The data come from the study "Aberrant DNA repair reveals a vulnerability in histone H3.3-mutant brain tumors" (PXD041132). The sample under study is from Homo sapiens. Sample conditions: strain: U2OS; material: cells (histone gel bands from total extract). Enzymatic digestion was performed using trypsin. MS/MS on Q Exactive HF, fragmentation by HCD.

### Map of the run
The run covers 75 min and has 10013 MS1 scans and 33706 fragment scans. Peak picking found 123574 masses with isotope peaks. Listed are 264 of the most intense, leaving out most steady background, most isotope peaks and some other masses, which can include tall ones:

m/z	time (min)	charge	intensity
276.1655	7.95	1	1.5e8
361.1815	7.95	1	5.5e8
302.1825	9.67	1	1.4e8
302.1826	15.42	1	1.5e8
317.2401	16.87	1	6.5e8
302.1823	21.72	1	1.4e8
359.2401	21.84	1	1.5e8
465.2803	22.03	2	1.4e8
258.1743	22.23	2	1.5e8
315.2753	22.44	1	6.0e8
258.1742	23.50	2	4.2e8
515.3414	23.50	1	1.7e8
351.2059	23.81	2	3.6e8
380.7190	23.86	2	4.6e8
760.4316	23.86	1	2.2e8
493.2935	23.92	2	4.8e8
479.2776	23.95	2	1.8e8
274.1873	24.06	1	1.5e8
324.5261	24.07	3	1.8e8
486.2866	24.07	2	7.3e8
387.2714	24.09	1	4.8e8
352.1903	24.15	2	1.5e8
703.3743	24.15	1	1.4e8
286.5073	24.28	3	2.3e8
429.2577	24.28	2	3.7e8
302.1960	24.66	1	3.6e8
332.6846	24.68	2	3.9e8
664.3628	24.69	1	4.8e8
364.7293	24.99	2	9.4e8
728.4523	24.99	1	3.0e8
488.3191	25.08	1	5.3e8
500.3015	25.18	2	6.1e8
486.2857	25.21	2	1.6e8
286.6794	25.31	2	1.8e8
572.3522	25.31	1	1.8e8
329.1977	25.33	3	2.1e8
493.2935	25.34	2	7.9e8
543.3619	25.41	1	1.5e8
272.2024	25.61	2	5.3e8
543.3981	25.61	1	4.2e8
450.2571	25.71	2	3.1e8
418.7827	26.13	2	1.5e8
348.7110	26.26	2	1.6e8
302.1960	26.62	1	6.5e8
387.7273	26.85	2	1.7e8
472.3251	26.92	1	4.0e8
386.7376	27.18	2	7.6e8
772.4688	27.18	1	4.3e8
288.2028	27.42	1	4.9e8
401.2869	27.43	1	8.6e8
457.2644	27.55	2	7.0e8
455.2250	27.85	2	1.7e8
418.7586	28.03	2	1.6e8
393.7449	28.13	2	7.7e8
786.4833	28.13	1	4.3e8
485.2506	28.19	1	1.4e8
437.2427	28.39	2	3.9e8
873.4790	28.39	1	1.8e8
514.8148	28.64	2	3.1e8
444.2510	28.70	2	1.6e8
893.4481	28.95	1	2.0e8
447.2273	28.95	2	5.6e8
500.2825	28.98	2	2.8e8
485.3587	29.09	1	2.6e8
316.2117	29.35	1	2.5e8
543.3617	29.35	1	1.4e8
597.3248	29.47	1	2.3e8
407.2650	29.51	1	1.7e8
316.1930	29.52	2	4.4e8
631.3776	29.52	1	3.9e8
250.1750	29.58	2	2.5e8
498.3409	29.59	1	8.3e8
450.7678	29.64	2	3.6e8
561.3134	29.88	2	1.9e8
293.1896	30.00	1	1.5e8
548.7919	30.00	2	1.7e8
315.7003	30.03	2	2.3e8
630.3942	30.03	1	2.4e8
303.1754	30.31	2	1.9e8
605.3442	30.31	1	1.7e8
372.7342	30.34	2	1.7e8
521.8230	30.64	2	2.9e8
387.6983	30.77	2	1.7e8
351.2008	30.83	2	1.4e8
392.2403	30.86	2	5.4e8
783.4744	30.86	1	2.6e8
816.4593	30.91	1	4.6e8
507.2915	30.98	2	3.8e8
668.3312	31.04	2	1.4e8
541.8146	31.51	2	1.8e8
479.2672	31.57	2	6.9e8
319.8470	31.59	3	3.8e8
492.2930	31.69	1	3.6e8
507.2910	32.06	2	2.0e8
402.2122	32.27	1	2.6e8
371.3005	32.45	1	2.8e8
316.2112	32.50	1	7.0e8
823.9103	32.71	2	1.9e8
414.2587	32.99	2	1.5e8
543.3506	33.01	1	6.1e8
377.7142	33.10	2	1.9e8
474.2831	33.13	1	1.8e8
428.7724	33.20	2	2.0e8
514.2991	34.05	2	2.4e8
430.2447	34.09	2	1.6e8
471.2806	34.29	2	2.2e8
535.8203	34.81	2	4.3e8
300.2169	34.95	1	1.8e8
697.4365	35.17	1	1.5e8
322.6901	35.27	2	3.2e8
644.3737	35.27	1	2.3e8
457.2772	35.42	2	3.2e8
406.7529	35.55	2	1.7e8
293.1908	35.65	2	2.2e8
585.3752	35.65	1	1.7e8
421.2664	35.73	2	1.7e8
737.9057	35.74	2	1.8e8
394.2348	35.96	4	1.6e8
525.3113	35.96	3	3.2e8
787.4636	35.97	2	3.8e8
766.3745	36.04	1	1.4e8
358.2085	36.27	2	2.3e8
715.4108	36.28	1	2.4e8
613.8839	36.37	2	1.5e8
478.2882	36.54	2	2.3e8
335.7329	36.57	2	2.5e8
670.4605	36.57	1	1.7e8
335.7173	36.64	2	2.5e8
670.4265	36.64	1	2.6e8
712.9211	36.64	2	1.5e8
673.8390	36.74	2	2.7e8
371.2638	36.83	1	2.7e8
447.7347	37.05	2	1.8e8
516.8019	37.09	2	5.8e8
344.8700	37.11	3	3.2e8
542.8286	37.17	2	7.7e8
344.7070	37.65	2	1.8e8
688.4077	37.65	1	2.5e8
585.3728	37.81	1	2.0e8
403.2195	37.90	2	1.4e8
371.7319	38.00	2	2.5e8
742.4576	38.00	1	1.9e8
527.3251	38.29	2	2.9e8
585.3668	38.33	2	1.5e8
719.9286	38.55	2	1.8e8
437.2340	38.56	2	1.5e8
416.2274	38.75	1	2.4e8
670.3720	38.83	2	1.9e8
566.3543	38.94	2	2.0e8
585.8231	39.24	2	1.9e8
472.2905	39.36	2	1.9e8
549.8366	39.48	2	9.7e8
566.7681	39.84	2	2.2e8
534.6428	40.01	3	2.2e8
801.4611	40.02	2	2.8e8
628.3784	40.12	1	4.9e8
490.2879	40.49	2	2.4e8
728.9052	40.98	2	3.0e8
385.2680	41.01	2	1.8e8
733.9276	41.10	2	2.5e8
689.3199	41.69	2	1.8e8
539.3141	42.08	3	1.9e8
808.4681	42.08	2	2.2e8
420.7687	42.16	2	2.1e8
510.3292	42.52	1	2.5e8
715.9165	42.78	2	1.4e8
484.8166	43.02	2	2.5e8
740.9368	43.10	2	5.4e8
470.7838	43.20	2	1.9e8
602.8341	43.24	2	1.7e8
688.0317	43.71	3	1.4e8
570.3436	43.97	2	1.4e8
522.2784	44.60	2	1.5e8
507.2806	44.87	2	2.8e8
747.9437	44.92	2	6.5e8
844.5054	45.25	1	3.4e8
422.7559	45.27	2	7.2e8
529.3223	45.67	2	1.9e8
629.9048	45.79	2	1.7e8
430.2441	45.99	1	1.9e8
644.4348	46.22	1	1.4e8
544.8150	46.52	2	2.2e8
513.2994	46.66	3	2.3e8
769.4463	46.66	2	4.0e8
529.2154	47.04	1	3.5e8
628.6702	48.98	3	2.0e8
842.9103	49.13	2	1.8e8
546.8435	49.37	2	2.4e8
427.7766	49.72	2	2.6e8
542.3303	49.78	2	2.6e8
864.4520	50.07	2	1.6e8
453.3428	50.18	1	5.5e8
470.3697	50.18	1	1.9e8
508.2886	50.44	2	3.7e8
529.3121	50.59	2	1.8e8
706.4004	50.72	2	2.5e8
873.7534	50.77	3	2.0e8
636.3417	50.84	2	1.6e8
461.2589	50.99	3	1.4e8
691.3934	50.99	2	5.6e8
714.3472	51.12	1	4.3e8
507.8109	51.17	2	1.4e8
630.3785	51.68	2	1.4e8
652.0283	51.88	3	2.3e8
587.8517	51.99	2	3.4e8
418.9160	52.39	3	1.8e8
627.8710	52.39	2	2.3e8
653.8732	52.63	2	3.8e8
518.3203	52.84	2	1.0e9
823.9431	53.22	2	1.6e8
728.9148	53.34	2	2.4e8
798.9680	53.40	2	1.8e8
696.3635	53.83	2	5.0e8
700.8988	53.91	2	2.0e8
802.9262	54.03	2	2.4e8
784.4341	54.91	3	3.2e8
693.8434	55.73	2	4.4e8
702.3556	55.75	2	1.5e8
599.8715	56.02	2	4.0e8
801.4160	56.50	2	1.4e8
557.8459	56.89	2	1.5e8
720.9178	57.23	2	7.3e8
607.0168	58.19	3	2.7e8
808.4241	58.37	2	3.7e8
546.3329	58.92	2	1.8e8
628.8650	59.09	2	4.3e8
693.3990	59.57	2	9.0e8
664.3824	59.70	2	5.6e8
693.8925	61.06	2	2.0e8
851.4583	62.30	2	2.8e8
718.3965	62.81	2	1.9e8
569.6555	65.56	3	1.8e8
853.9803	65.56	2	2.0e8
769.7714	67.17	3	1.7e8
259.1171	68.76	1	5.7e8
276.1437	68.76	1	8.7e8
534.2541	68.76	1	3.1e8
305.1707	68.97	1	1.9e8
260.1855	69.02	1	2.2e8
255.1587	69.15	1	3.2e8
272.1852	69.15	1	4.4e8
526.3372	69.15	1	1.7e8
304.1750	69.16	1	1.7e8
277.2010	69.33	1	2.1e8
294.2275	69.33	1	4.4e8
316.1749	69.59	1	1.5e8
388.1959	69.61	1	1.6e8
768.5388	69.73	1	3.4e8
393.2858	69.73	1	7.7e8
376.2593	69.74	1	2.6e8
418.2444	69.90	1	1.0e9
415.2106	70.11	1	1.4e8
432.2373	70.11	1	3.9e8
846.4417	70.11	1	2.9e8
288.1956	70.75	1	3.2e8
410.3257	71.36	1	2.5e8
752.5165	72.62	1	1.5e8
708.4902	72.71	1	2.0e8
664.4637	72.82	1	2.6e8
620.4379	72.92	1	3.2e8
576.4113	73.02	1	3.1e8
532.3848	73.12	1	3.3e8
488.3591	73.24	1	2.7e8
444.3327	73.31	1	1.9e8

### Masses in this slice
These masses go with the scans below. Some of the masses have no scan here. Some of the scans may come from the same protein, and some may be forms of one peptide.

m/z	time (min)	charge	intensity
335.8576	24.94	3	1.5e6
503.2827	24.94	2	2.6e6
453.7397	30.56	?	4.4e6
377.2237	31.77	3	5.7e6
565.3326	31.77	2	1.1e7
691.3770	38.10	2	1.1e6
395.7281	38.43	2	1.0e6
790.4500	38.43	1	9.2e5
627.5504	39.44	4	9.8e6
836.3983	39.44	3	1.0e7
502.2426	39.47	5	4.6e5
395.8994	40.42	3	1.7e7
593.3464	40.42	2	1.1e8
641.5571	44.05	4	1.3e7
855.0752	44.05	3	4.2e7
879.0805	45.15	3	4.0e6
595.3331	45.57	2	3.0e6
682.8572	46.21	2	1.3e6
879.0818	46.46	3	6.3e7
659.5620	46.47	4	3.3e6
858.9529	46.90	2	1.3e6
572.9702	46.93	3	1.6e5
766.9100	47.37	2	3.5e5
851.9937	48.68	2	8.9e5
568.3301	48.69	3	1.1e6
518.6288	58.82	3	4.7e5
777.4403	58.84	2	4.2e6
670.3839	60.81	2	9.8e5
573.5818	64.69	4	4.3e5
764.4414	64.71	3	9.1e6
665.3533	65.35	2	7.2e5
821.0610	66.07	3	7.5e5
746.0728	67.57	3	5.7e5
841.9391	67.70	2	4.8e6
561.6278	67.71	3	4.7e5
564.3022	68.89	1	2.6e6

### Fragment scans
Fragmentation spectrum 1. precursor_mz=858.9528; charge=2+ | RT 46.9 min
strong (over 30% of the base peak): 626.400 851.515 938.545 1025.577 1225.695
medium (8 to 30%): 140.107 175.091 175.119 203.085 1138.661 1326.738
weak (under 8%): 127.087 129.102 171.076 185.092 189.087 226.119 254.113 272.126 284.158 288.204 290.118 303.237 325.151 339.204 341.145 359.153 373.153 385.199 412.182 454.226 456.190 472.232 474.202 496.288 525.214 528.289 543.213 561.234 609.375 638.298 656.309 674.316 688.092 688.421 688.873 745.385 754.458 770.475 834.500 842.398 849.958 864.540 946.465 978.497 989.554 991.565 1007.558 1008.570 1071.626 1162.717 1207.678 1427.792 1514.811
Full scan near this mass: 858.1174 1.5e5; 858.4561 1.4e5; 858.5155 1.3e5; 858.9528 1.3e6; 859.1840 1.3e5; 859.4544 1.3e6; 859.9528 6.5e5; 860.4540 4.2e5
Assignment: AMSTTSISSPQPGK[+56.0262]LR
How sure: very likely
Source protein: Drebrin-like protein (DBNL, Q9UJU6)
What each peak is:
- 171.076: ST-H2O internal
- 175.091: a2
- 175.119: y1
- 185.092: SP internal
- 189.087: ST internal
- 203.085: b2
- 226.119: PQ internal
- 254.113: SSP-H2O internal
- 272.126: SSP internal
- 288.204: y2
- 290.118: b3
- 339.204: PGK[+56.0262] internal
- 373.153: b4-H2O
- 474.202: b5-H2O
- 561.234: b6-H2O
- 609.375: y5-NH3
- 626.400: y5
- 674.316: b7-H2O
- 754.458: y6
- 851.515: y7
- 938.545: y8
- 1007.558: y9-H2O
- 1008.570: y9-H2O 13C
- 1025.577: y9
- 1138.661: y10
- 1207.678: y11-H2O
- 1225.695: y11
- 1326.738: y12
- 1427.792: y13
- 1514.811: y14

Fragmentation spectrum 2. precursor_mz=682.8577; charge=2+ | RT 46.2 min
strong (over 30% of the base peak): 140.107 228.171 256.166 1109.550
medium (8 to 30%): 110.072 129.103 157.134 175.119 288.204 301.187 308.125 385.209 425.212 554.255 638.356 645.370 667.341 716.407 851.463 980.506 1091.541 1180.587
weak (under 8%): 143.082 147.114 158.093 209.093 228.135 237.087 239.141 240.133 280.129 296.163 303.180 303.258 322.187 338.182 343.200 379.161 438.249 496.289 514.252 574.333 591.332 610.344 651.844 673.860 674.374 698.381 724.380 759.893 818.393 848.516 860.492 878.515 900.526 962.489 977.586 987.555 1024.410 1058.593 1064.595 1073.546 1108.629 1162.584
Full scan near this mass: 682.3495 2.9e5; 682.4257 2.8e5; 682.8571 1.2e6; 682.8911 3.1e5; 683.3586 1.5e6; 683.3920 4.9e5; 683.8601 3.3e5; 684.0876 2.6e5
Assignment: K[+56.0262]AEEK[+56.0262]LESYR
How sure: very likely
Source protein: G patch domain-containing protein 11 (GPATCH11, Q8N954)
What each peak is:
- 157.134: a1
- 158.093: y1-NH3
- 175.119: y1
- 228.171: a2
- 239.141: b2-NH3
- 256.166: b2
- 338.182: y2
- 385.209: b3
- 425.212: y3
- 514.252: b4
- 554.255: y4
- 667.341: y5
- 851.463: y6
- 962.489: y7-H2O
- 980.506: y7
- 1091.541: y8-H2O
- 1109.550: y8
- 1162.584: y9-H2O
- 1180.587: y9

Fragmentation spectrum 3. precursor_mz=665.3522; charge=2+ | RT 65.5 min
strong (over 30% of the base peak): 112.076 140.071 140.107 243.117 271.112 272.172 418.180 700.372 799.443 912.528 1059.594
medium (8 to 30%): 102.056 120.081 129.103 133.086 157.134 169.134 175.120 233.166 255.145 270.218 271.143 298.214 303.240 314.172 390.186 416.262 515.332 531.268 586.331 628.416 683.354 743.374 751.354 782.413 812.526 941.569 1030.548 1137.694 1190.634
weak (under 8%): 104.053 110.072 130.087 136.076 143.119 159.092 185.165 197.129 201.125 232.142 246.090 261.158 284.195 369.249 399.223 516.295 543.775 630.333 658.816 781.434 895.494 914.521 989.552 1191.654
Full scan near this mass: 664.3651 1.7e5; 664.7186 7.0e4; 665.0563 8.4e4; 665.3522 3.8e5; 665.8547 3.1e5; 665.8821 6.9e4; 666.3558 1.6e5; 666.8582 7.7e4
Assignment: [+42.0106]-PMFIVNTNVPR
How sure: near certain
Source protein: Macrophage migration inhibitory factor (MIF, P14174)
What each peak is:
- 104.053: M immonium
- 112.076: a1
- 120.081: F immonium
- 140.071: b1
- 169.134: VP-CO internal
- 175.120: y1
- 197.129: VP internal
- 233.166: FI-CO internal
- 243.117: a2
- 255.145: y2-NH3
- 261.158: FI internal
- 271.112: b2
- 272.172: y2
- 390.186: a3
- 418.180: b3
- 531.268: b4
- 586.331: y5
- 630.333: b5
- 683.354: y6-NH3
- 700.372: y6
- 781.434: y7-H2O
- 782.413: y7-NH3
- 799.443: y7
- 895.494: y8-NH3
- 912.528: y8
- 1059.594: y9
- 1190.634: y10

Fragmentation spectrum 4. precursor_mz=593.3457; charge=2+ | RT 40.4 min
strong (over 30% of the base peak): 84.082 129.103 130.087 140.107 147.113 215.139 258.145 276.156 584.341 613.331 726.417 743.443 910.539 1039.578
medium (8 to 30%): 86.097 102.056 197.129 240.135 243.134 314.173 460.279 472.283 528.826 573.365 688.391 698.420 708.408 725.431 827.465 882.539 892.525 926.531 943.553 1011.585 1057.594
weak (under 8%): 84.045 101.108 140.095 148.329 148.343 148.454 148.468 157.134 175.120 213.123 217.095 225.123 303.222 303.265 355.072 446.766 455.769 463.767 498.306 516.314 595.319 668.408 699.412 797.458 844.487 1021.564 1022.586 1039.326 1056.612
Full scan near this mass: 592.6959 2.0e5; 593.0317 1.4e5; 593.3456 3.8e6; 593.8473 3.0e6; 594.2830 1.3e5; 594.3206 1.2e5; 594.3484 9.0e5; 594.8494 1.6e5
Assignment: EIVRDIK[+56.0262]EK
How sure: very likely
Source protein: Actin, cytoplasmic 2 (ACTG1, P63261) (or a close relative)
What each peak is:
- 84.045: E-H2O immonium
- 84.082: K-NH3 immonium
- 86.097: L/I immonium
- 101.108: K immonium
- 102.056: a1
- 129.103: y1-H2O
- 130.087: y1-NH3
- 147.113: y1
- 215.139: a2
- 225.123: b2-H2O
- 243.134: b2
- 258.145: y2-H2O
- 276.156: y2
- 314.173: K[+56.0262]E internal
- 446.766: b7-H2O²⁺
- 455.769: b7²⁺
- 460.279: y3
- 463.767: y7-NH3²⁺
- 472.283: y7²⁺
- 498.306: b4
- 528.826: y8²⁺
- 573.365: y4
- 584.341: precursor-H2O²⁺
- 595.319: b5-H2O
- 613.331: b5
- 688.391: y5
- 698.420: a6
- 708.408: b6-H2O
- 726.417: b6
- 827.465: y6-NH3
- 844.487: y6
- 882.539: a7
- 892.525: b7-H2O
- 910.539: b7
- 926.531: y7-NH3
- 943.553: y7
- 1011.585: a8
- 1021.564: b8-H2O
- 1039.578: b8

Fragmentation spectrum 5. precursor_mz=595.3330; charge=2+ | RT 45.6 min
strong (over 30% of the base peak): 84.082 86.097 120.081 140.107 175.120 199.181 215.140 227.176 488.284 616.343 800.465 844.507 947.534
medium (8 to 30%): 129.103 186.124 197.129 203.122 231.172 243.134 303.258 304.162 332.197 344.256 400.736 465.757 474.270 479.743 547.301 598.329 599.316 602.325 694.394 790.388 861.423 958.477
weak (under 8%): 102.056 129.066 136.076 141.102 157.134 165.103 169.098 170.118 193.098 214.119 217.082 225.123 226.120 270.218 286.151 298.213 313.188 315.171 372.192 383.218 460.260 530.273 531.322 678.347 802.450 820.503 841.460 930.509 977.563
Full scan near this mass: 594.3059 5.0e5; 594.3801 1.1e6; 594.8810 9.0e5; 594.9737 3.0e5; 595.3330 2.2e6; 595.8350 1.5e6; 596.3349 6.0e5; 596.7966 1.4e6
Assignment: EIFK[+56.0262]QK[+56.0262]ER
How sure: very likely
Source protein: Drebrin-like protein (DBNL, Q9UJU6)
What each peak is:
- 86.097: L/I immonium
- 102.056: a1
- 120.081: F immonium
- 175.120: y1
- 215.140: a2
- 225.123: b2-H2O
- 243.134: b2
- 286.151: y2-H2O
- 304.162: y2
- 313.188: K[+56.0262]Q internal
- 332.197: FK[+56.0262] internal
- 372.192: b3-H2O
- 400.736: y5²⁺
- 460.260: FK[+56.0262]Q internal
- 465.757: y6-NH3²⁺
- 474.270: y6²⁺
- 488.284: y3
- 598.329: y4-H2O
- 599.316: y4-NH3
- 616.343: y4
- 800.465: y5
- 930.509: y6-NH3
- 947.534: y6

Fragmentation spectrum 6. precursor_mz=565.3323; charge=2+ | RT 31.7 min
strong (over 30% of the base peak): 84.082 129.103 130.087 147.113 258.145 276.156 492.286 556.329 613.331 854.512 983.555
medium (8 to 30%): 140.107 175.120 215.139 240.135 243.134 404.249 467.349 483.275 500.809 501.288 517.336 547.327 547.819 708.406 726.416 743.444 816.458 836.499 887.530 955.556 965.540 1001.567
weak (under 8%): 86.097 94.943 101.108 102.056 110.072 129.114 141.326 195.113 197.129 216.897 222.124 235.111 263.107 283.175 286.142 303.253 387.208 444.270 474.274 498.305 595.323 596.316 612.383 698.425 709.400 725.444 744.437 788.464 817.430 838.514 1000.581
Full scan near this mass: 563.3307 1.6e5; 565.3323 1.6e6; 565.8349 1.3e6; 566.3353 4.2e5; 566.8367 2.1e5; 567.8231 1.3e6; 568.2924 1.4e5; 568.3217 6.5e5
Against scan 4, the neutral mass is about 56.03 Da lighter. Recurring here: that scan's b2, b4, b5, b6, y1 and y2. Moved by the same mass: that scan's b7 to 854.512, b8 to 983.555, y3 to 404.249, y4 to 517.336, y6 to 788.464.
Assignment: EIVRDIKEK
How sure: near certain
Source protein: Actin, cytoplasmic 2 (ACTG1, P63261) (or a close relative)
What each peak is:
- 84.082: K-NH3 immonium
- 86.097: L/I immonium
- 101.108: K immonium
- 102.056: a1
- 129.103: y1-H2O
- 129.114: R immonium
- 130.087: y1-NH3
- 147.113: y1
- 215.139: a2
- 243.134: b2
- 258.145: y2-H2O
- 276.156: y2
- 404.249: y3
- 444.270: y7²⁺
- 483.275: b8-H2O²⁺
- 498.305: b4
- 500.809: y8²⁺
- 517.336: y4
- 556.329: precursor-H2O²⁺
- 595.323: b5-H2O
- 613.331: b5
- 698.425: a6
- 708.406: b6-H2O
- 726.416: b6
- 788.464: y6
- 836.499: b7-H2O
- 854.512: b7
- 887.530: y7
- 955.556: a8
- 965.540: b8-H2O
- 983.555: b8

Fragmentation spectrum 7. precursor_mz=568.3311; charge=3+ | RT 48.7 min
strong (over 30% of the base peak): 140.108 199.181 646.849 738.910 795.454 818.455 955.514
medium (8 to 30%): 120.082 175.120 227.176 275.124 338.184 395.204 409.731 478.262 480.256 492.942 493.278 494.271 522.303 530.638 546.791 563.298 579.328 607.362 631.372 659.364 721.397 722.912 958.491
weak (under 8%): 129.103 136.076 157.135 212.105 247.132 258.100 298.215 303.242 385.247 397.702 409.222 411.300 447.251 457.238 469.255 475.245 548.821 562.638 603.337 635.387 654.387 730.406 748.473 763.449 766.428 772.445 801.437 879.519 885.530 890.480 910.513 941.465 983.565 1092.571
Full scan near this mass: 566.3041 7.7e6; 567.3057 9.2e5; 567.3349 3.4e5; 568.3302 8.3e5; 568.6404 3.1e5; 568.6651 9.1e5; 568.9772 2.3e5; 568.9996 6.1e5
Assignment: ILK[+56.0262]SLHHPNIVGYR
How sure: very likely
Source protein: Lymphokine-activated killer T-cell-originated protein kinase (PBK, Q96KB5)
What each peak is:
- 136.076: Y immonium
- 175.120: y1
- 199.181: a2
- 212.105: PN internal
- 227.176: b2
- 247.132: HH-CO internal
- 275.124: HH internal
- 298.215: LK[+56.0262] internal
- 338.184: y2
- 385.247: LK[+56.0262]S internal
- 395.204: y3
- 409.731: y7²⁺
- 411.300: b3
- 475.245: SLHH internal
- 478.262: y8²⁺
- 492.942: y12³⁺
- 493.278: y12³⁺ 13C
- 494.271: y4
- 522.303: K[+56.0262]SLH internal
- 530.638: y13³⁺
- 546.791: y9²⁺
- 548.821: b9²⁺
- 603.337: y10²⁺
- 607.362: y5
- 646.849: y11²⁺
- 721.397: y6
- 730.406: y12-NH3²⁺
- 738.910: y12²⁺
- 748.473: b6
- 795.454: y13²⁺
- 801.437: y7-NH3
- 818.455: y7
- 885.530: b7
- 955.514: y8
- 1092.571: y9

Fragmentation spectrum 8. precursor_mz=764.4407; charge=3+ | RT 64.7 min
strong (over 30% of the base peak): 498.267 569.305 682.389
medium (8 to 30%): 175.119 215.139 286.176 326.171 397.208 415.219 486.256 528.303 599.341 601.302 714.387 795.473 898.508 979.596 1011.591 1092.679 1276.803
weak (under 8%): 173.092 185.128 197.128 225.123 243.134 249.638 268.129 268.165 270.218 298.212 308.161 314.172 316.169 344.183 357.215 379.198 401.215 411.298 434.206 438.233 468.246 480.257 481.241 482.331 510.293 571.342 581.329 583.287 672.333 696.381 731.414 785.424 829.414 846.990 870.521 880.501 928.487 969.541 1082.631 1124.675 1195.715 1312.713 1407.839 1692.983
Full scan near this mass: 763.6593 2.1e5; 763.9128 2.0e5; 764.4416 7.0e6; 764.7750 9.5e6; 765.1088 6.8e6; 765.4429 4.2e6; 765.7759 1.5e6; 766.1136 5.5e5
Assignment: EITALAPSTMK[+56.0262]IK[+56.0262]IIAPPER
How sure: very likely
Source protein: Actin, cytoplasmic 2 (ACTG1, P63261) (or a close relative)
What each peak is:
- 173.092: TA internal
- 175.119: y1
- 185.128: AL internal
- 215.139: a2
- 225.123: b2-H2O
- 243.134: b2
- 249.638: y4²⁺
- 268.165: ITA-H2O internal
- 270.218: K[+56.0262]I-CO internal
- 286.176: ITA internal
- 298.212: K[+56.0262]I internal
- 316.169: MK[+56.0262] internal
- 326.171: b3-H2O
- 344.183: b3
- 357.215: TALA internal
- 397.208: b4-H2O
- 401.215: y3
- 411.298: IK[+56.0262]I internal
- 415.219: b4
- 480.257: y4-H2O
- 481.241: y4-NH3
- 482.331: K[+56.0262]IK[+56.0262] internal
- 498.267: y4
- 510.293: b5-H2O
- 528.303: b5
- 569.305: y5
- 571.342: a6
- 581.329: b6-H2O
- 599.341: b6
- 601.302: PSTMK[+56.0262] internal
- 682.389: y6
- 714.387: PSTMK[+56.0262]I internal
- 795.473: y7
- 846.990: y14²⁺
- 979.596: y8
- 1092.679: y9
- 1276.803: y10
- 1312.713: b12
- 1407.839: y11
- 1692.983: y14

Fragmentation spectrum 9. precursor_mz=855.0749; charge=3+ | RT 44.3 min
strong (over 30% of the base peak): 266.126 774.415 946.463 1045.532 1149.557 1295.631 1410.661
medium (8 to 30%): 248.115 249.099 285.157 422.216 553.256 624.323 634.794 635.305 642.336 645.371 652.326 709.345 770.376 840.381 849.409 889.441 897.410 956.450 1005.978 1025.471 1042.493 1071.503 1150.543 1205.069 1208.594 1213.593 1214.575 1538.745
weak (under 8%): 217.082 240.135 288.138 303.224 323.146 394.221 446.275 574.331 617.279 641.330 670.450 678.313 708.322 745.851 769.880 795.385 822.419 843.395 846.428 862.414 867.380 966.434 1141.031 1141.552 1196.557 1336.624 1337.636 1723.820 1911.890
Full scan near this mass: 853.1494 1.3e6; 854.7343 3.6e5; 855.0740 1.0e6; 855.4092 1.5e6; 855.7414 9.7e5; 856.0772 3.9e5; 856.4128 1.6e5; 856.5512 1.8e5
Assignment: HQGVMVGMGQKDSYVGDEAQSK[+56.0262]R
How sure: very likely
Source protein: Actin, cytoplasmic 2 (ACTG1, P63261) (or a close relative)
What each peak is:
- 248.115: b2-H2O
- 249.099: b2-NH3
- 266.126: b2
- 285.157: QGV internal
- 288.138: GVM internal
- 323.146: b3
- 394.221: a4
- 422.216: b4
- 446.275: y3
- 553.256: b5
- 574.331: y4
- 634.794: b12²⁺
- 635.305: b6-NH3
- 645.371: y5
- 652.326: b6
- 678.313: b13²⁺
- 709.345: b7
- 769.880: y13²⁺
- 770.376: y13²⁺ 13C
- 774.415: y6
- 840.381: b8
- 849.409: precursor-NH3³⁺
- 862.414: y15²⁺
- 889.441: y7
- 897.410: b9
- 946.463: y8
- 956.450: y17²⁺
- 1005.978: y18²⁺
- 1025.471: b10
- 1045.532: y9
- 1071.503: y19²⁺
- 1141.031: y21-NH3²⁺
- 1149.557: y21²⁺
- 1205.069: y22-NH3²⁺
- 1208.594: y10
- 1213.593: y22²⁺
- 1295.631: y11
- 1410.661: y12
- 1538.745: y13
- 1723.820: y15
- 1911.890: y17

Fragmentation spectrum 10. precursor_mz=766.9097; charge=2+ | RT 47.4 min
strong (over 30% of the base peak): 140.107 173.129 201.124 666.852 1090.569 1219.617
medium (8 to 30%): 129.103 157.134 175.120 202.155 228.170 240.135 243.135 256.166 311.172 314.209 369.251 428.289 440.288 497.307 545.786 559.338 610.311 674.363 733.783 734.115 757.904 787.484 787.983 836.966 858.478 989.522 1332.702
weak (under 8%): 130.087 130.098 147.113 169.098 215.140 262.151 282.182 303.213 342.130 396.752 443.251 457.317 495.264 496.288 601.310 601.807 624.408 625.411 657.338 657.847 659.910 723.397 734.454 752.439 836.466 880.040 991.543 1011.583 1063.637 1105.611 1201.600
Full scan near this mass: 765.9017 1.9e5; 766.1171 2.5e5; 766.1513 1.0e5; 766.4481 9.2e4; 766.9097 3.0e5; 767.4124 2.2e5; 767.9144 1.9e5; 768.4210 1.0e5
Assignment: SIIETMK[+56.0262]DQQKR
How sure: very likely
Source protein: SH3 domain-containing kinase-binding protein 1 (SH3KBP1, Q96B97)
What each peak is:
- 173.129: a2
- 175.120: y1
- 201.124: b2
- 215.140: IE-CO internal
- 243.135: IE internal
- 303.213: y2
- 314.209: b3
- 443.251: b4
- 495.264: y7²⁺
- 545.786: y8²⁺
- 559.338: y4
- 601.310: y9-H2O²⁺
- 601.807: y9-NH3²⁺
- 610.311: y9²⁺
- 657.338: b6-H2O
- 657.847: y10-H2O²⁺
- 666.852: y10²⁺
- 674.363: y5
- 723.397: y11²⁺
- 757.904: precursor-H2O²⁺
- 858.478: y6
- 989.522: y7
- 1090.569: y8
- 1201.600: y9-H2O
- 1219.617: y9
- 1332.702: y10

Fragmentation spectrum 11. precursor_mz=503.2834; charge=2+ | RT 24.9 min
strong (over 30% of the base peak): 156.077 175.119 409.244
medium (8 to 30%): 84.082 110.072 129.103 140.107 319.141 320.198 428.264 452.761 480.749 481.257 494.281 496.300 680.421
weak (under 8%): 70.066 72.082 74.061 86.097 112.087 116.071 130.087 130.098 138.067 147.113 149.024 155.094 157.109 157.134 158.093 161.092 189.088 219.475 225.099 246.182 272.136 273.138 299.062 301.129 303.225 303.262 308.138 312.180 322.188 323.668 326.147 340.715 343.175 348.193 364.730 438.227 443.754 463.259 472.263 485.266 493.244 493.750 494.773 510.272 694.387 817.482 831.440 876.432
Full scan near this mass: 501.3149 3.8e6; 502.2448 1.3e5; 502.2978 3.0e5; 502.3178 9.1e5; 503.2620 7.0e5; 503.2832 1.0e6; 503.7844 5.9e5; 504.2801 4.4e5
Assignment: TSHK[+56.0262]K[+56.0262]HR
How sure: very likely
Source protein: Spindlin-1 (SPIN1, Q9Y657)
What each peak is:
- 74.061: a1
- 110.072: H immonium
- 112.087: R-NH3 immonium
- 157.109: y1-H2O
- 158.093: y1-NH3
- 161.092: a2
- 175.119: y1
- 189.088: b2
- 225.099: SH internal
- 308.138: b3-H2O
- 312.180: y2
- 322.188: HK[+56.0262] internal
- 326.147: b3
- 340.715: y4²⁺
- 409.244: y5²⁺
- 443.754: y6-H2O²⁺
- 452.761: y6²⁺
- 493.244: b4-NH3
- 494.281: precursor-H2O²⁺
- 494.773: precursor-NH3²⁺
- 496.300: y3
- 510.272: b4
- 680.421: y4
- 694.387: b5
- 817.482: y5

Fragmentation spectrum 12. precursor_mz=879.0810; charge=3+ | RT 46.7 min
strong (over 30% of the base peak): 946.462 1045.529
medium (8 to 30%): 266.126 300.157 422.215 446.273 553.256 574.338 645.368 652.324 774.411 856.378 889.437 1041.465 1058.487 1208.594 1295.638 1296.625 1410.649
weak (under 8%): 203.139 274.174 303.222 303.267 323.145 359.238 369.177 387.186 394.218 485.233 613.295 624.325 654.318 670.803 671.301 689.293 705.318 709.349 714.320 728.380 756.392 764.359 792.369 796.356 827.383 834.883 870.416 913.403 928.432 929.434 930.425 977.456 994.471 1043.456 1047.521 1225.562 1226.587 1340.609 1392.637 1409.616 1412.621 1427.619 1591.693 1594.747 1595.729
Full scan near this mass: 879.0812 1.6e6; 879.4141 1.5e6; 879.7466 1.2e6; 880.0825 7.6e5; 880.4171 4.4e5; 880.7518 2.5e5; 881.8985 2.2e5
Relative to scan 9, the neutral mass is about 72.02 Da heavier. The peaks in common include that scan's y5, y6, y7, y8, y9, y10, y11 and y12. Moved by the same mass, divided by the ion's charge: that scan's b12²⁺ to 670.803, b13²⁺ to 714.320.
Assignment: HQGVMVGM[+15.9949]GQK[+56.0262]DSYVGDEAQSK[+56.0262]R
How sure: very likely
Source protein: Actin, cytoplasmic 2 (ACTG1, P63261) (or a close relative)
What each peak is:
- 266.126: b2
- 300.157: K[+56.0262]D internal
- 323.145: b3
- 359.238: y2
- 369.177: K[+56.0262]DS-H2O internal
- 387.186: K[+56.0262]DS internal
- 394.218: a4
- 422.215: b4
- 446.273: y3
- 485.233: GQK[+56.0262]D internal
- 553.256: b5
- 574.338: y4
- 613.295: b11²⁺
- 624.325: a6
- 645.368: y5
- 652.324: b6
- 670.803: b12²⁺
- 671.301: b12²⁺ 13C
- 705.318: b13-H2O²⁺
- 709.349: b7
- 714.320: b13²⁺
- 756.392: y6-H2O
- 774.411: y6
- 856.378: b8
- 889.437: y7
- 913.403: b9
- 929.434: y8-NH3
- 946.462: y8
- 1041.465: b10
- 1045.529: y9
- 1208.594: y10
- 1295.638: y11
- 1340.609: b12
- 1392.637: y12-H2O
- 1409.616: b13-H2O
- 1410.649: y12

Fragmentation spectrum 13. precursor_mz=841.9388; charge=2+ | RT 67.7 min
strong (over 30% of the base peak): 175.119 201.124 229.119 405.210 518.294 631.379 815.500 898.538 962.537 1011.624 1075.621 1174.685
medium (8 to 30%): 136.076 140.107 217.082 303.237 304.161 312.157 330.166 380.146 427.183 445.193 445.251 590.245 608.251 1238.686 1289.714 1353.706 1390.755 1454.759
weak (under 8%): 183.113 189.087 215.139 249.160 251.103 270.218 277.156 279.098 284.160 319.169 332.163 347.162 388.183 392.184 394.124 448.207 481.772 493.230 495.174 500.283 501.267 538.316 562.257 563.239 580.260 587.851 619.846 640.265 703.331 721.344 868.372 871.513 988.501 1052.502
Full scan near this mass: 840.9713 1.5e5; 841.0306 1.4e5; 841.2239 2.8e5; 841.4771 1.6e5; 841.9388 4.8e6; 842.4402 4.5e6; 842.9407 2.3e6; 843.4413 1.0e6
Assignment: DLTDYLM[+15.9949]K[+56.0262]ILTER
How sure: very likely
Source protein: Actin, cytoplasmic 2 (ACTG1, P63261) (or a close relative)
What each peak is:
- 136.076: Y immonium
- 175.119: y1
- 189.087: TD-CO internal
- 201.124: a2
- 215.139: LT internal
- 217.082: TD internal
- 229.119: b2
- 249.160: YL-CO internal
- 251.103: DY-CO internal
- 277.156: YL internal
- 279.098: DY internal
- 304.161: y2
- 312.157: b3-H2O
- 330.166: b3
- 332.163: M[+15.9949]K[+56.0262] internal
- 380.146: TDY internal
- 388.183: y3-NH3
- 392.184: DYL internal
- 405.210: y3
- 427.183: b4-H2O
- 445.193: b4
- 445.251: LM[+15.9949]K[+56.0262] internal
- 481.772: y7²⁺
- 493.230: LTDY internal
- 500.283: y4-H2O
- 501.267: y4-NH3
- 518.294: y4
- 538.316: y8²⁺
- 580.260: a5
- 587.851: y9-CH4SO²⁺
- 590.245: b5-H2O
- 608.251: b5
- 619.846: y9²⁺
- 631.379: y5
- 703.331: b6-H2O
- 721.344: b6
- 815.500: y6
- 868.372: b7
- 898.538: y7-CH4SO
- 962.537: y7
- 988.501: b8-CH4SO
- 1011.624: y8-CH4SO
- 1052.502: b8
- 1075.621: y8
- 1174.685: y9-CH4SO
- 1238.686: y9
- 1289.714: y10-CH4SO
- 1353.706: y10
- 1390.755: y11-CH4SO
- 1454.759: y11

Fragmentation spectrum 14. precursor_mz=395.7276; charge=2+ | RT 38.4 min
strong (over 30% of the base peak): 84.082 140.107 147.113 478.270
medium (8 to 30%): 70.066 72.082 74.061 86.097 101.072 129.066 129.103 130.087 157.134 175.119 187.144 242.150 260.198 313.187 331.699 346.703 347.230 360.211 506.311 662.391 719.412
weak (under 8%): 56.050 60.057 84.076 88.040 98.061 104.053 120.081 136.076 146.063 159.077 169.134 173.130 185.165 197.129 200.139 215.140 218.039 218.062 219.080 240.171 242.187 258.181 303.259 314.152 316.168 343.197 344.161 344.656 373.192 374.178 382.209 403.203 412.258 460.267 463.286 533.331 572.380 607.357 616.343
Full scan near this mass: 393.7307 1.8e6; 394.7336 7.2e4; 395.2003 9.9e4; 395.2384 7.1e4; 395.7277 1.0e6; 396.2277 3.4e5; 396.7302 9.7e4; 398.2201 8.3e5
Assignment: AGK[+56.0262]MSLK
How sure: very likely
Source protein: Proteasomal ubiquitin receptor ADRM1 (ADRM1, Q16186)
What each peak is:
- 84.082: K-NH3 immonium
- 86.097: L/I immonium
- 101.072: a2
- 104.053: M immonium
- 129.066: b2
- 129.103: y1-H2O
- 130.087: y1-NH3
- 147.113: y1
- 219.080: MS internal
- 242.150: GK[+56.0262] internal
- 242.187: y2-H2O
- 260.198: y2
- 313.187: b3
- 316.168: K[+56.0262]M internal
- 331.699: y5²⁺
- 347.230: y3
- 360.211: y6²⁺
- 373.192: GK[+56.0262]M internal
- 403.203: K[+56.0262]MS internal
- 478.270: y4
- 662.391: y5
- 719.412: y6

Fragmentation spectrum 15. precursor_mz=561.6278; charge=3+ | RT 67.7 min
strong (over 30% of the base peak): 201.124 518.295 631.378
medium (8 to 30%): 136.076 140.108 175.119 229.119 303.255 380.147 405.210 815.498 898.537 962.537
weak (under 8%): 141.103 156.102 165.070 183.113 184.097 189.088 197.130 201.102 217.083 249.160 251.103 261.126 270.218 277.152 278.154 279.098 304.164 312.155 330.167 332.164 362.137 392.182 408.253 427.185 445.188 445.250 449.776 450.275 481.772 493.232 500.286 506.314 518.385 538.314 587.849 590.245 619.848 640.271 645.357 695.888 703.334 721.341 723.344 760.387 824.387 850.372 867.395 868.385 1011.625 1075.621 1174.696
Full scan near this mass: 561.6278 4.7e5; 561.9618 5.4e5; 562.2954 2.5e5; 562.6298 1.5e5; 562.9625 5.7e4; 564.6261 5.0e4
Same neutral mass as scan 13, in a different charge state and at about the same time. Recurring here: scan 13's y4, y5, y6, y7, y7²⁺, y8, y8²⁺ and y9²⁺.
Assignment: DLTDYLM[+15.9949]K[+56.0262]ILTER
How sure: very likely
Source protein: Actin, cytoplasmic 2 (ACTG1, P63261) (or a close relative)
What each peak is:
- 136.076: Y immonium
- 175.119: y1
- 189.088: TD-CO internal
- 201.124: a2
- 217.083: TD internal
- 229.119: b2
- 251.103: DY-CO internal
- 261.126: LM[+15.9949] internal
- 279.098: DY internal
- 304.164: y2
- 312.155: b3-H2O
- 330.167: b3
- 332.164: M[+15.9949]K[+56.0262] internal
- 362.137: TDY-H2O internal
- 380.147: TDY internal
- 392.182: DYL internal
- 405.210: y3
- 408.253: y6²⁺
- 427.185: b4-H2O
- 445.250: LM[+15.9949]K[+56.0262] internal
- 449.776: y7-CH4SO²⁺
- 450.275: y7-CH4SO²⁺ 13C
- 481.772: y7²⁺
- 493.232: LTDY internal
- 500.286: y4-H2O
- 506.314: y8-CH4SO²⁺
- 518.295: y4
- 538.314: y8²⁺
- 587.849: y9-CH4SO²⁺
- 590.245: b5-H2O
- 619.848: y9²⁺
- 631.378: y5
- 703.334: b6-H2O
- 721.341: b6
- 815.498: y6
- 850.372: b7-H2O
- 868.385: b7
- 898.537: y7-CH4SO
- 962.537: y7
- 1011.625: y8-CH4SO
- 1075.621: y8

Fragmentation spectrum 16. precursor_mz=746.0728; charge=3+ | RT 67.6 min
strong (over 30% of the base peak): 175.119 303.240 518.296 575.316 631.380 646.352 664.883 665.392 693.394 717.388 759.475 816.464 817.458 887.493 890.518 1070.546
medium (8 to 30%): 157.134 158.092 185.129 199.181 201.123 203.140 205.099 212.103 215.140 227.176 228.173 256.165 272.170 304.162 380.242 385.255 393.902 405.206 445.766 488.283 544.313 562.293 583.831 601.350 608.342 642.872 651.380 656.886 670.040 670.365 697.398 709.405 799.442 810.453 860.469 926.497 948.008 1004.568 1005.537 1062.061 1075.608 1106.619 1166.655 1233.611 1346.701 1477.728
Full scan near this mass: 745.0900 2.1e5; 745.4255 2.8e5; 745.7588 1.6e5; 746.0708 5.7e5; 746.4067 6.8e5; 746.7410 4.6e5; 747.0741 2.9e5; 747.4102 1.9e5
Relative to scan 13, this peptide measures about 553.33 Da heavier. Recurring here: scan 13's y1, y2, y3, y4 and y5.
Assignment: LDLAGRDLTDYLMKILTER
How sure: near certain
Source protein: Actin, cytoplasmic 2 (ACTG1, P63261) (or a close relative)
What each peak is:
- 158.092: y1-NH3
- 175.119: y1
- 201.123: a2
- 304.162: y2
- 380.242: y6²⁺
- 405.206: y3
- 445.766: y7²⁺
- 518.296: y4
- 575.316: y9-NH3²⁺
- 583.831: y9²⁺
- 608.342: b6-H2O
- 631.380: y5
- 670.040: y17³⁺
- 759.475: y6
- 890.518: y7
- 948.008: y16²⁺
- 1004.568: y17²⁺
- 1062.061: y18²⁺
- 1070.546: b10
- 1166.655: y9
- 1233.611: b11
- 1346.701: b12
- 1477.728: b13

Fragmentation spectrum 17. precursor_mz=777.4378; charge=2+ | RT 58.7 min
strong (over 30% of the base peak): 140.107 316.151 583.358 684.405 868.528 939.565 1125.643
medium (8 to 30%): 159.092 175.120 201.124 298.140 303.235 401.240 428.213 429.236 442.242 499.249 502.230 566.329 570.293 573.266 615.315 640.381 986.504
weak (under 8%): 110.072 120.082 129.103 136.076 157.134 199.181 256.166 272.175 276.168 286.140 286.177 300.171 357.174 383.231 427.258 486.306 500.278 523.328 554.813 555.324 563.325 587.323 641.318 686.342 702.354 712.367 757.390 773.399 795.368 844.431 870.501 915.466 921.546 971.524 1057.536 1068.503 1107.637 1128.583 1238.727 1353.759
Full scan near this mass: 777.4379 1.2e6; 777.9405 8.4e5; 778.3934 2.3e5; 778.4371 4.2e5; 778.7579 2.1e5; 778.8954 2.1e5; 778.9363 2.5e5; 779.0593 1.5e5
Assignment: LSDIWAK[+56.0262]TPPITR
How sure: very likely
Source protein: 7-dehydrocholesterol reductase (DHCR7, Q9UBM7)
What each peak is:
- 159.092: W immonium
- 175.120: y1
- 201.124: b2
- 256.166: AK[+56.0262] internal
- 272.175: IW-CO internal
- 276.168: y2
- 286.177: K[+56.0262]T internal
- 298.140: b3-H2O
- 300.171: IW internal
- 316.151: b3
- 383.231: K[+56.0262]TP internal
- 401.240: a4
- 429.236: b4
- 486.306: y4
- 502.230: SDIW internal
- 554.813: y9-NH3²⁺
- 563.325: y9²⁺
- 566.329: y5-NH3
- 583.358: y5
- 587.323: a5
- 615.315: b5
- 684.405: y6
- 868.528: y7
- 921.546: y8-H2O
- 939.565: y8
- 971.524: b8
- 1107.637: y9-H2O
- 1125.643: y9
- 1238.727: y10
- 1353.759: y11

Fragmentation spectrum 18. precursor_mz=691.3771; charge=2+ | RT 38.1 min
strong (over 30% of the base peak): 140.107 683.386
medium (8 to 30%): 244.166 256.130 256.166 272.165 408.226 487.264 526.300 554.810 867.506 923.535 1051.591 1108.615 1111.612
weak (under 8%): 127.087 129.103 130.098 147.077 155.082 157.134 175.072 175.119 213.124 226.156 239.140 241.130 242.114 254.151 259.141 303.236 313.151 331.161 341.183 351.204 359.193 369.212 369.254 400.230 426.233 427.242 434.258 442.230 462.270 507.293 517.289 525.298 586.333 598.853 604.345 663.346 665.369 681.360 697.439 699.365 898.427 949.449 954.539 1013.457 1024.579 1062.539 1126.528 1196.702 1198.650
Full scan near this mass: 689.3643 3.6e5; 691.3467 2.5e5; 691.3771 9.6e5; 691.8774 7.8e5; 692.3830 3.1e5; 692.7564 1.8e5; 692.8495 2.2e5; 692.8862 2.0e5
Assignment: SSVGPSK[+56.0262]PVSQPR
How sure: very likely
Source protein: Spindlin-1 (SPIN1, Q9Y657)
What each peak is:
- 127.087: GP-CO internal
- 147.077: a2
- 155.082: GP internal
- 175.072: b2
- 175.119: y1
- 242.114: GPS internal
- 254.151: VGP internal
- 256.130: b3-H2O
- 313.151: b4-H2O
- 331.161: b4
- 341.183: b7-H2O²⁺
- 351.204: PSK[+56.0262]-H2O internal
- 369.212: PSK[+56.0262] internal
- 400.230: y3
- 426.233: GPSK[+56.0262] internal
- 434.258: y7²⁺
- 487.264: y4
- 517.289: y9-H2O²⁺
- 526.300: y9²⁺
- 554.810: y10²⁺
- 586.333: y5
- 604.345: y11²⁺
- 665.369: y6-H2O
- 681.360: b7-H2O
- 683.386: y6
- 699.365: b7
- 867.506: y7
- 954.539: y8
- 1051.591: y9
- 1108.615: y10

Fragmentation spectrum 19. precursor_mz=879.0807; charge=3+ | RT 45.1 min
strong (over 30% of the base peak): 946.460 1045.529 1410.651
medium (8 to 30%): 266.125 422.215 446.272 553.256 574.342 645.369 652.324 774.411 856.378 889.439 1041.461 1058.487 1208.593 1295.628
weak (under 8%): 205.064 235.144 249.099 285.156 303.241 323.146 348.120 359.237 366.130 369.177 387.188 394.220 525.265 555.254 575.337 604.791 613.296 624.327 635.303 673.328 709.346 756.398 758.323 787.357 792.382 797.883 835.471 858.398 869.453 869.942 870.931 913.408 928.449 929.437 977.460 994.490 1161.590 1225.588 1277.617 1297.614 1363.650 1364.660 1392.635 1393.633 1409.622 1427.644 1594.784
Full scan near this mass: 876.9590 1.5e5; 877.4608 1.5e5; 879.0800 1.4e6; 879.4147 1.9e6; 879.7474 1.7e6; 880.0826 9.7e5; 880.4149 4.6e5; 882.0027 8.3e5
The same precursor as scan 12, but 2 min earlier. The peaks in common include scan 12's y5, y6, y7, y8, y9, y10, y11 and y12.
Assignment: HQGVMVGM[+15.9949]GQK[+56.0262]DSYVGDEAQSK[+56.0262]R
How sure: very likely
Source protein: Actin, cytoplasmic 2 (ACTG1, P63261) (or a close relative)
What each peak is:
- 205.064: GM[+15.9949] internal
- 249.099: b2-NH3
- 266.125: b2
- 285.156: QGV internal
- 323.146: b3
- 348.120: DSY-H2O internal
- 359.237: y2
- 366.130: DSY internal
- 369.177: K[+56.0262]DS-H2O internal
- 387.188: K[+56.0262]DS internal
- 394.220: a4
- 422.215: b4
- 446.272: y3
- 553.256: b5
- 613.296: b11²⁺
- 624.327: a6
- 635.303: b6-NH3
- 645.369: y5
- 652.324: b6
- 709.346: b7
- 756.398: y6-H2O
- 774.411: y6
- 792.382: b8-CH4SO
- 797.883: y13²⁺
- 856.378: b8
- 889.439: y7
- 913.408: b9
- 928.449: y8-H2O
- 929.437: y8-NH3
- 946.460: y8
- 977.460: b10-CH4SO
- 1041.461: b10
- 1045.529: y9
- 1161.590: b11-CH4SO
- 1208.593: y10
- 1225.588: b11
- 1277.617: y11-H2O
- 1295.628: y11
- 1363.650: b13-CH4SO
- 1364.660: b13-CH4SO 13C
- 1392.635: y12-H2O
- 1393.633: y12-NH3
- 1409.622: b13-H2O
- 1410.651: y12
- 1427.644: b13
- 1594.784: y13

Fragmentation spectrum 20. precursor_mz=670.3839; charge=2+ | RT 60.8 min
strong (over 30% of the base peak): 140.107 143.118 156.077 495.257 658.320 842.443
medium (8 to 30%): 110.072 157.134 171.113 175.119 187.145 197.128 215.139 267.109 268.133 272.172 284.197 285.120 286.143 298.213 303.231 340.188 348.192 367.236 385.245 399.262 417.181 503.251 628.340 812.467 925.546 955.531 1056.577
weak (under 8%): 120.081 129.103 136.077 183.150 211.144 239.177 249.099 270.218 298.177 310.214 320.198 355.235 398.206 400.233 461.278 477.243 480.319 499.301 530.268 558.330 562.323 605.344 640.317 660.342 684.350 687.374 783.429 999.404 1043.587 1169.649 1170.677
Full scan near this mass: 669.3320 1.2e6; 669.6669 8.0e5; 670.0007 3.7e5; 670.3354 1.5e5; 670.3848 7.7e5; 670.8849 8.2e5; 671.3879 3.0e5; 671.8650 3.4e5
Assignment: GILTLK[+56.0262]YPIEH
How sure: very likely
Source protein: Actin, cytoplasmic 2 (ACTG1, P63261) (or a close relative)
What each peak is:
- 110.072: H immonium
- 136.077: Y immonium
- 143.118: a2
- 156.077: y1
- 171.113: b2
- 183.150: PI-CO internal
- 187.145: LT-CO internal
- 197.128: LT-H2O internal
- 211.144: PI internal
- 215.139: LT internal
- 267.109: y2-H2O
- 270.218: LK[+56.0262]-CO internal
- 284.197: b3
- 285.120: y2
- 298.213: LK[+56.0262] internal
- 320.198: K[+56.0262]Y-CO internal
- 340.188: PIE internal
- 348.192: K[+56.0262]Y internal
- 367.236: b4-H2O
- 385.245: b4
- 398.206: y3
- 399.262: TLK[+56.0262] internal
- 461.278: LK[+56.0262]Y internal
- 477.243: y4-H2O
- 480.319: b5-H2O
- 495.257: y4
- 503.251: YPIE internal
- 558.330: LK[+56.0262]YP internal
- 562.323: TLK[+56.0262]Y internal
- 640.317: y5-H2O
- 658.320: y5
- 842.443: y6
- 925.546: b8-NH3
- 955.531: y7
- 1056.577: y8
- 1169.649: y9

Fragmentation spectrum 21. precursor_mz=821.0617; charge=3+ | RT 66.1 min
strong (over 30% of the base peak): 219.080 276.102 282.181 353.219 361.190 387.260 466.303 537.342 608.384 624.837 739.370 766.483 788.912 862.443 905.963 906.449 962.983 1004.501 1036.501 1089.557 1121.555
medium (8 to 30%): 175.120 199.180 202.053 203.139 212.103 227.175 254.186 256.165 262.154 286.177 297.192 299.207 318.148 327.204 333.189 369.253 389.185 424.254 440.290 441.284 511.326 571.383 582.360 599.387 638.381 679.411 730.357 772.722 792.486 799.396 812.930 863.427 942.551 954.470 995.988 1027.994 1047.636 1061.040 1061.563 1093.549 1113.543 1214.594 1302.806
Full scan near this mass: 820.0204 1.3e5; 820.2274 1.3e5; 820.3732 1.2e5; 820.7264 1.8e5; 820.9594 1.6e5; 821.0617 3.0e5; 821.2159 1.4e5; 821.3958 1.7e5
Assignment: AM[+15.9949]GIMN[+0.9840]SFLNDIFERIAGEASR selected as M+2
How sure: likely
Other possibilities: AM[+15.9949]GIMNSFLN[+0.9840]DIFERIAGEASR selected as M+2 [long shot]
Source protein: Putative histone H2B type 2-C (H2BC20P, Q6DN03) (or a close relative), if the peptide is right
What each peak is, assuming the first:
- 175.120: y1
- 212.103: b3-CH4SO
- 219.080: b2
- 262.154: y2
- 276.102: b3
- 333.189: y3
- 361.190: a4
- 389.185: b4
- 624.837: y11²⁺
- 739.370: y13²⁺

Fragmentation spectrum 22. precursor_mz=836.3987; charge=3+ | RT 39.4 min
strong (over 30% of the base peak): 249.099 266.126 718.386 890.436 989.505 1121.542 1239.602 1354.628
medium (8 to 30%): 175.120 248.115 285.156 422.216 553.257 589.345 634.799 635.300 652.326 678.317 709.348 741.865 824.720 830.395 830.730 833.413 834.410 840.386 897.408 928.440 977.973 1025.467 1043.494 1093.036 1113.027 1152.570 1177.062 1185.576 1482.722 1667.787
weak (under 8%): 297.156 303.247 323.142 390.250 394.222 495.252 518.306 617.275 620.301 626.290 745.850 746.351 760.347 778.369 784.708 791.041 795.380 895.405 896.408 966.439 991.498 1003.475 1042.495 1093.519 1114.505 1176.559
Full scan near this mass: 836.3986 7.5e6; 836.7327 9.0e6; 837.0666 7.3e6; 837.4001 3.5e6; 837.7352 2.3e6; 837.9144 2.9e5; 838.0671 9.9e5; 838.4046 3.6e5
Against scan 9, the neutral mass is about 56.03 Da lighter. Recurring here: that scan's b5, b6, b7, b8, b9, b10, b12²⁺ and b13²⁺. Moved by the same mass: scan 9's y3 to 390.250, y4 to 518.306, y5 to 589.345, y6 to 718.386, y7 to 833.413.
Assignment: HQGVMVGMGQKDSYVGDEAQSKR
How sure: near certain
Source protein: Actin, cytoplasmic 2 (ACTG1, P63261) (or a close relative)
What each peak is:
- 175.120: y1
- 248.115: b2-H2O
- 249.099: b2-NH3
- 266.126: b2
- 285.156: QGV internal
- 390.250: y3
- 394.222: a4
- 422.216: b4
- 495.252: y9²⁺
- 518.306: y4
- 553.257: b5
- 589.345: y5
- 620.301: y11²⁺
- 626.290: b12-NH3²⁺
- 634.799: b12²⁺
- 635.300: b6-NH3
- 652.326: b6
- 678.317: b13²⁺
- 709.348: b7
- 718.386: y6
- 741.865: y13²⁺
- 830.395: precursor-H2O³⁺
- 830.730: precursor-NH3³⁺
- 833.413: y7
- 834.410: y15²⁺
- 840.386: b8
- 890.436: y8
- 895.405: b17²⁺
- 897.408: b9
- 928.440: y17²⁺
- 977.973: y18²⁺
- 989.505: y9
- 1025.467: b10
- 1043.494: y19²⁺
- 1093.036: y20²⁺
- 1113.027: y21-NH3²⁺
- 1121.542: y21²⁺
- 1152.570: y10
- 1176.559: y22-H2O²⁺
- 1177.062: y22-NH3²⁺
- 1185.576: y22²⁺
- 1239.602: y11
- 1354.628: y12
- 1482.722: y13
- 1667.787: y15

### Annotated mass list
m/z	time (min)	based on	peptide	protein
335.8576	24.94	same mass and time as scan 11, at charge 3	TSHK[+56.0262]K[+56.0262]HR	SPIN1
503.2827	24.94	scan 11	TSHK[+56.0262]K[+56.0262]HR	SPIN1
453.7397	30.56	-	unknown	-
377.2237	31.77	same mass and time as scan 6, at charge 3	EIVRDIKEK	ACTG1 (or a close relative)
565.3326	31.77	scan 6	EIVRDIKEK	ACTG1 (or a close relative)
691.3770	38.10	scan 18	SSVGPSK[+56.0262]PVSQPR	SPIN1
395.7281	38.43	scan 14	AGK[+56.0262]MSLK	ADRM1
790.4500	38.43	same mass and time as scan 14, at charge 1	AGK[+56.0262]MSLK	ADRM1
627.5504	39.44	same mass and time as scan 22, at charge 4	HQGVMVGMGQKDSYVGDEAQSKR	ACTG1 (or a close relative)
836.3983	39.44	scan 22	HQGVMVGMGQKDSYVGDEAQSKR	ACTG1 (or a close relative)
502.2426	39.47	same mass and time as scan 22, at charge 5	HQGVMVGMGQKDSYVGDEAQSKR	ACTG1 (or a close relative)
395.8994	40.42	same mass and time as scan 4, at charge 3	EIVRDIK[+56.0262]EK	ACTG1 (or a close relative)
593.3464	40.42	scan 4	EIVRDIK[+56.0262]EK	ACTG1 (or a close relative)
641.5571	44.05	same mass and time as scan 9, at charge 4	HQGVMVGMGQKDSYVGDEAQSK[+56.0262]R	ACTG1 (or a close relative)
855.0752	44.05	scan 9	HQGVMVGMGQKDSYVGDEAQSK[+56.0262]R	ACTG1 (or a close relative)
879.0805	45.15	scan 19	HQGVMVGM[+15.9949]GQK[+56.0262]DSYVGDEAQSK[+56.0262]R	ACTG1 (or a close relative)
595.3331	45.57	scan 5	EIFK[+56.0262]QK[+56.0262]ER	DBNL
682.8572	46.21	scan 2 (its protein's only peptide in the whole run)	K[+56.0262]AEEK[+56.0262]LESYR	GPATCH11 (rests on one peptide)
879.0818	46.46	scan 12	HQGVMVGM[+15.9949]GQK[+56.0262]DSYVGDEAQSK[+56.0262]R	ACTG1 (or a close relative)
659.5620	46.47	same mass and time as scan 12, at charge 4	HQGVMVGM[+15.9949]GQK[+56.0262]DSYVGDEAQSK[+56.0262]R	ACTG1 (or a close relative)
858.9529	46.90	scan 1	AMSTTSISSPQPGK[+56.0262]LR	DBNL
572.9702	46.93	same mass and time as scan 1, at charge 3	AMSTTSISSPQPGK[+56.0262]LR	DBNL
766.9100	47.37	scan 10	SIIETMK[+56.0262]DQQKR	SH3KBP1
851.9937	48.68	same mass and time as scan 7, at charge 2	ILK[+56.0262]SLHHPNIVGYR	PBK
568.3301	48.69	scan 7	ILK[+56.0262]SLHHPNIVGYR	PBK
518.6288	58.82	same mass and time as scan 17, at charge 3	LSDIWAK[+56.0262]TPPITR	DHCR7
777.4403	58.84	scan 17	LSDIWAK[+56.0262]TPPITR	DHCR7
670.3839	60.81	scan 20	GILTLK[+56.0262]YPIEH	ACTG1 (or a close relative)
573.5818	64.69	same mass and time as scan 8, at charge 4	EITALAPSTMK[+56.0262]IK[+56.0262]IIAPPER	ACTG1 (or a close relative)
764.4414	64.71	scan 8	EITALAPSTMK[+56.0262]IK[+56.0262]IIAPPER	ACTG1 (or a close relative)
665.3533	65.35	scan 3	[+42.0106]-PMFIVNTNVPR	MIF
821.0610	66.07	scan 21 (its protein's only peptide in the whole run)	AM[+15.9949]GIMN[+0.9840]SFLNDIFERIAGEASR selected as M+2 (uncertain)	H2BC20P (or a close relative), if the peptide is right (rests on one peptide)
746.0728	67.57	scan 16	LDLAGRDLTDYLMKILTER	ACTG1 (or a close relative)
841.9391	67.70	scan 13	DLTDYLM[+15.9949]K[+56.0262]ILTER	ACTG1 (or a close relative)
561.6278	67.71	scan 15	DLTDYLM[+15.9949]K[+56.0262]ILTER	ACTG1 (or a close relative)
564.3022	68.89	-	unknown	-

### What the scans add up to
- Scans 1 and 5: 2 peptides of Drebrin-like protein (DBNL, Q9UJU6). These scans cover residues 259-282 of its 430 residues.
- Scans 4, 6, 8, 9, 12, 13, 15, 16, 19, 20 and 22: 6 peptides of Actin, cytoplasmic 2 (ACTG1, P63261). These scans cover residues 40-73, 178-196, 207-215 and 316-335 of its 375 residues. Each could also come from a close relative.
- Scans 11 and 18: 2 peptides of Spindlin-1 (SPIN1, Q9Y657). These scans cover residues 31-50 of its 262 residues.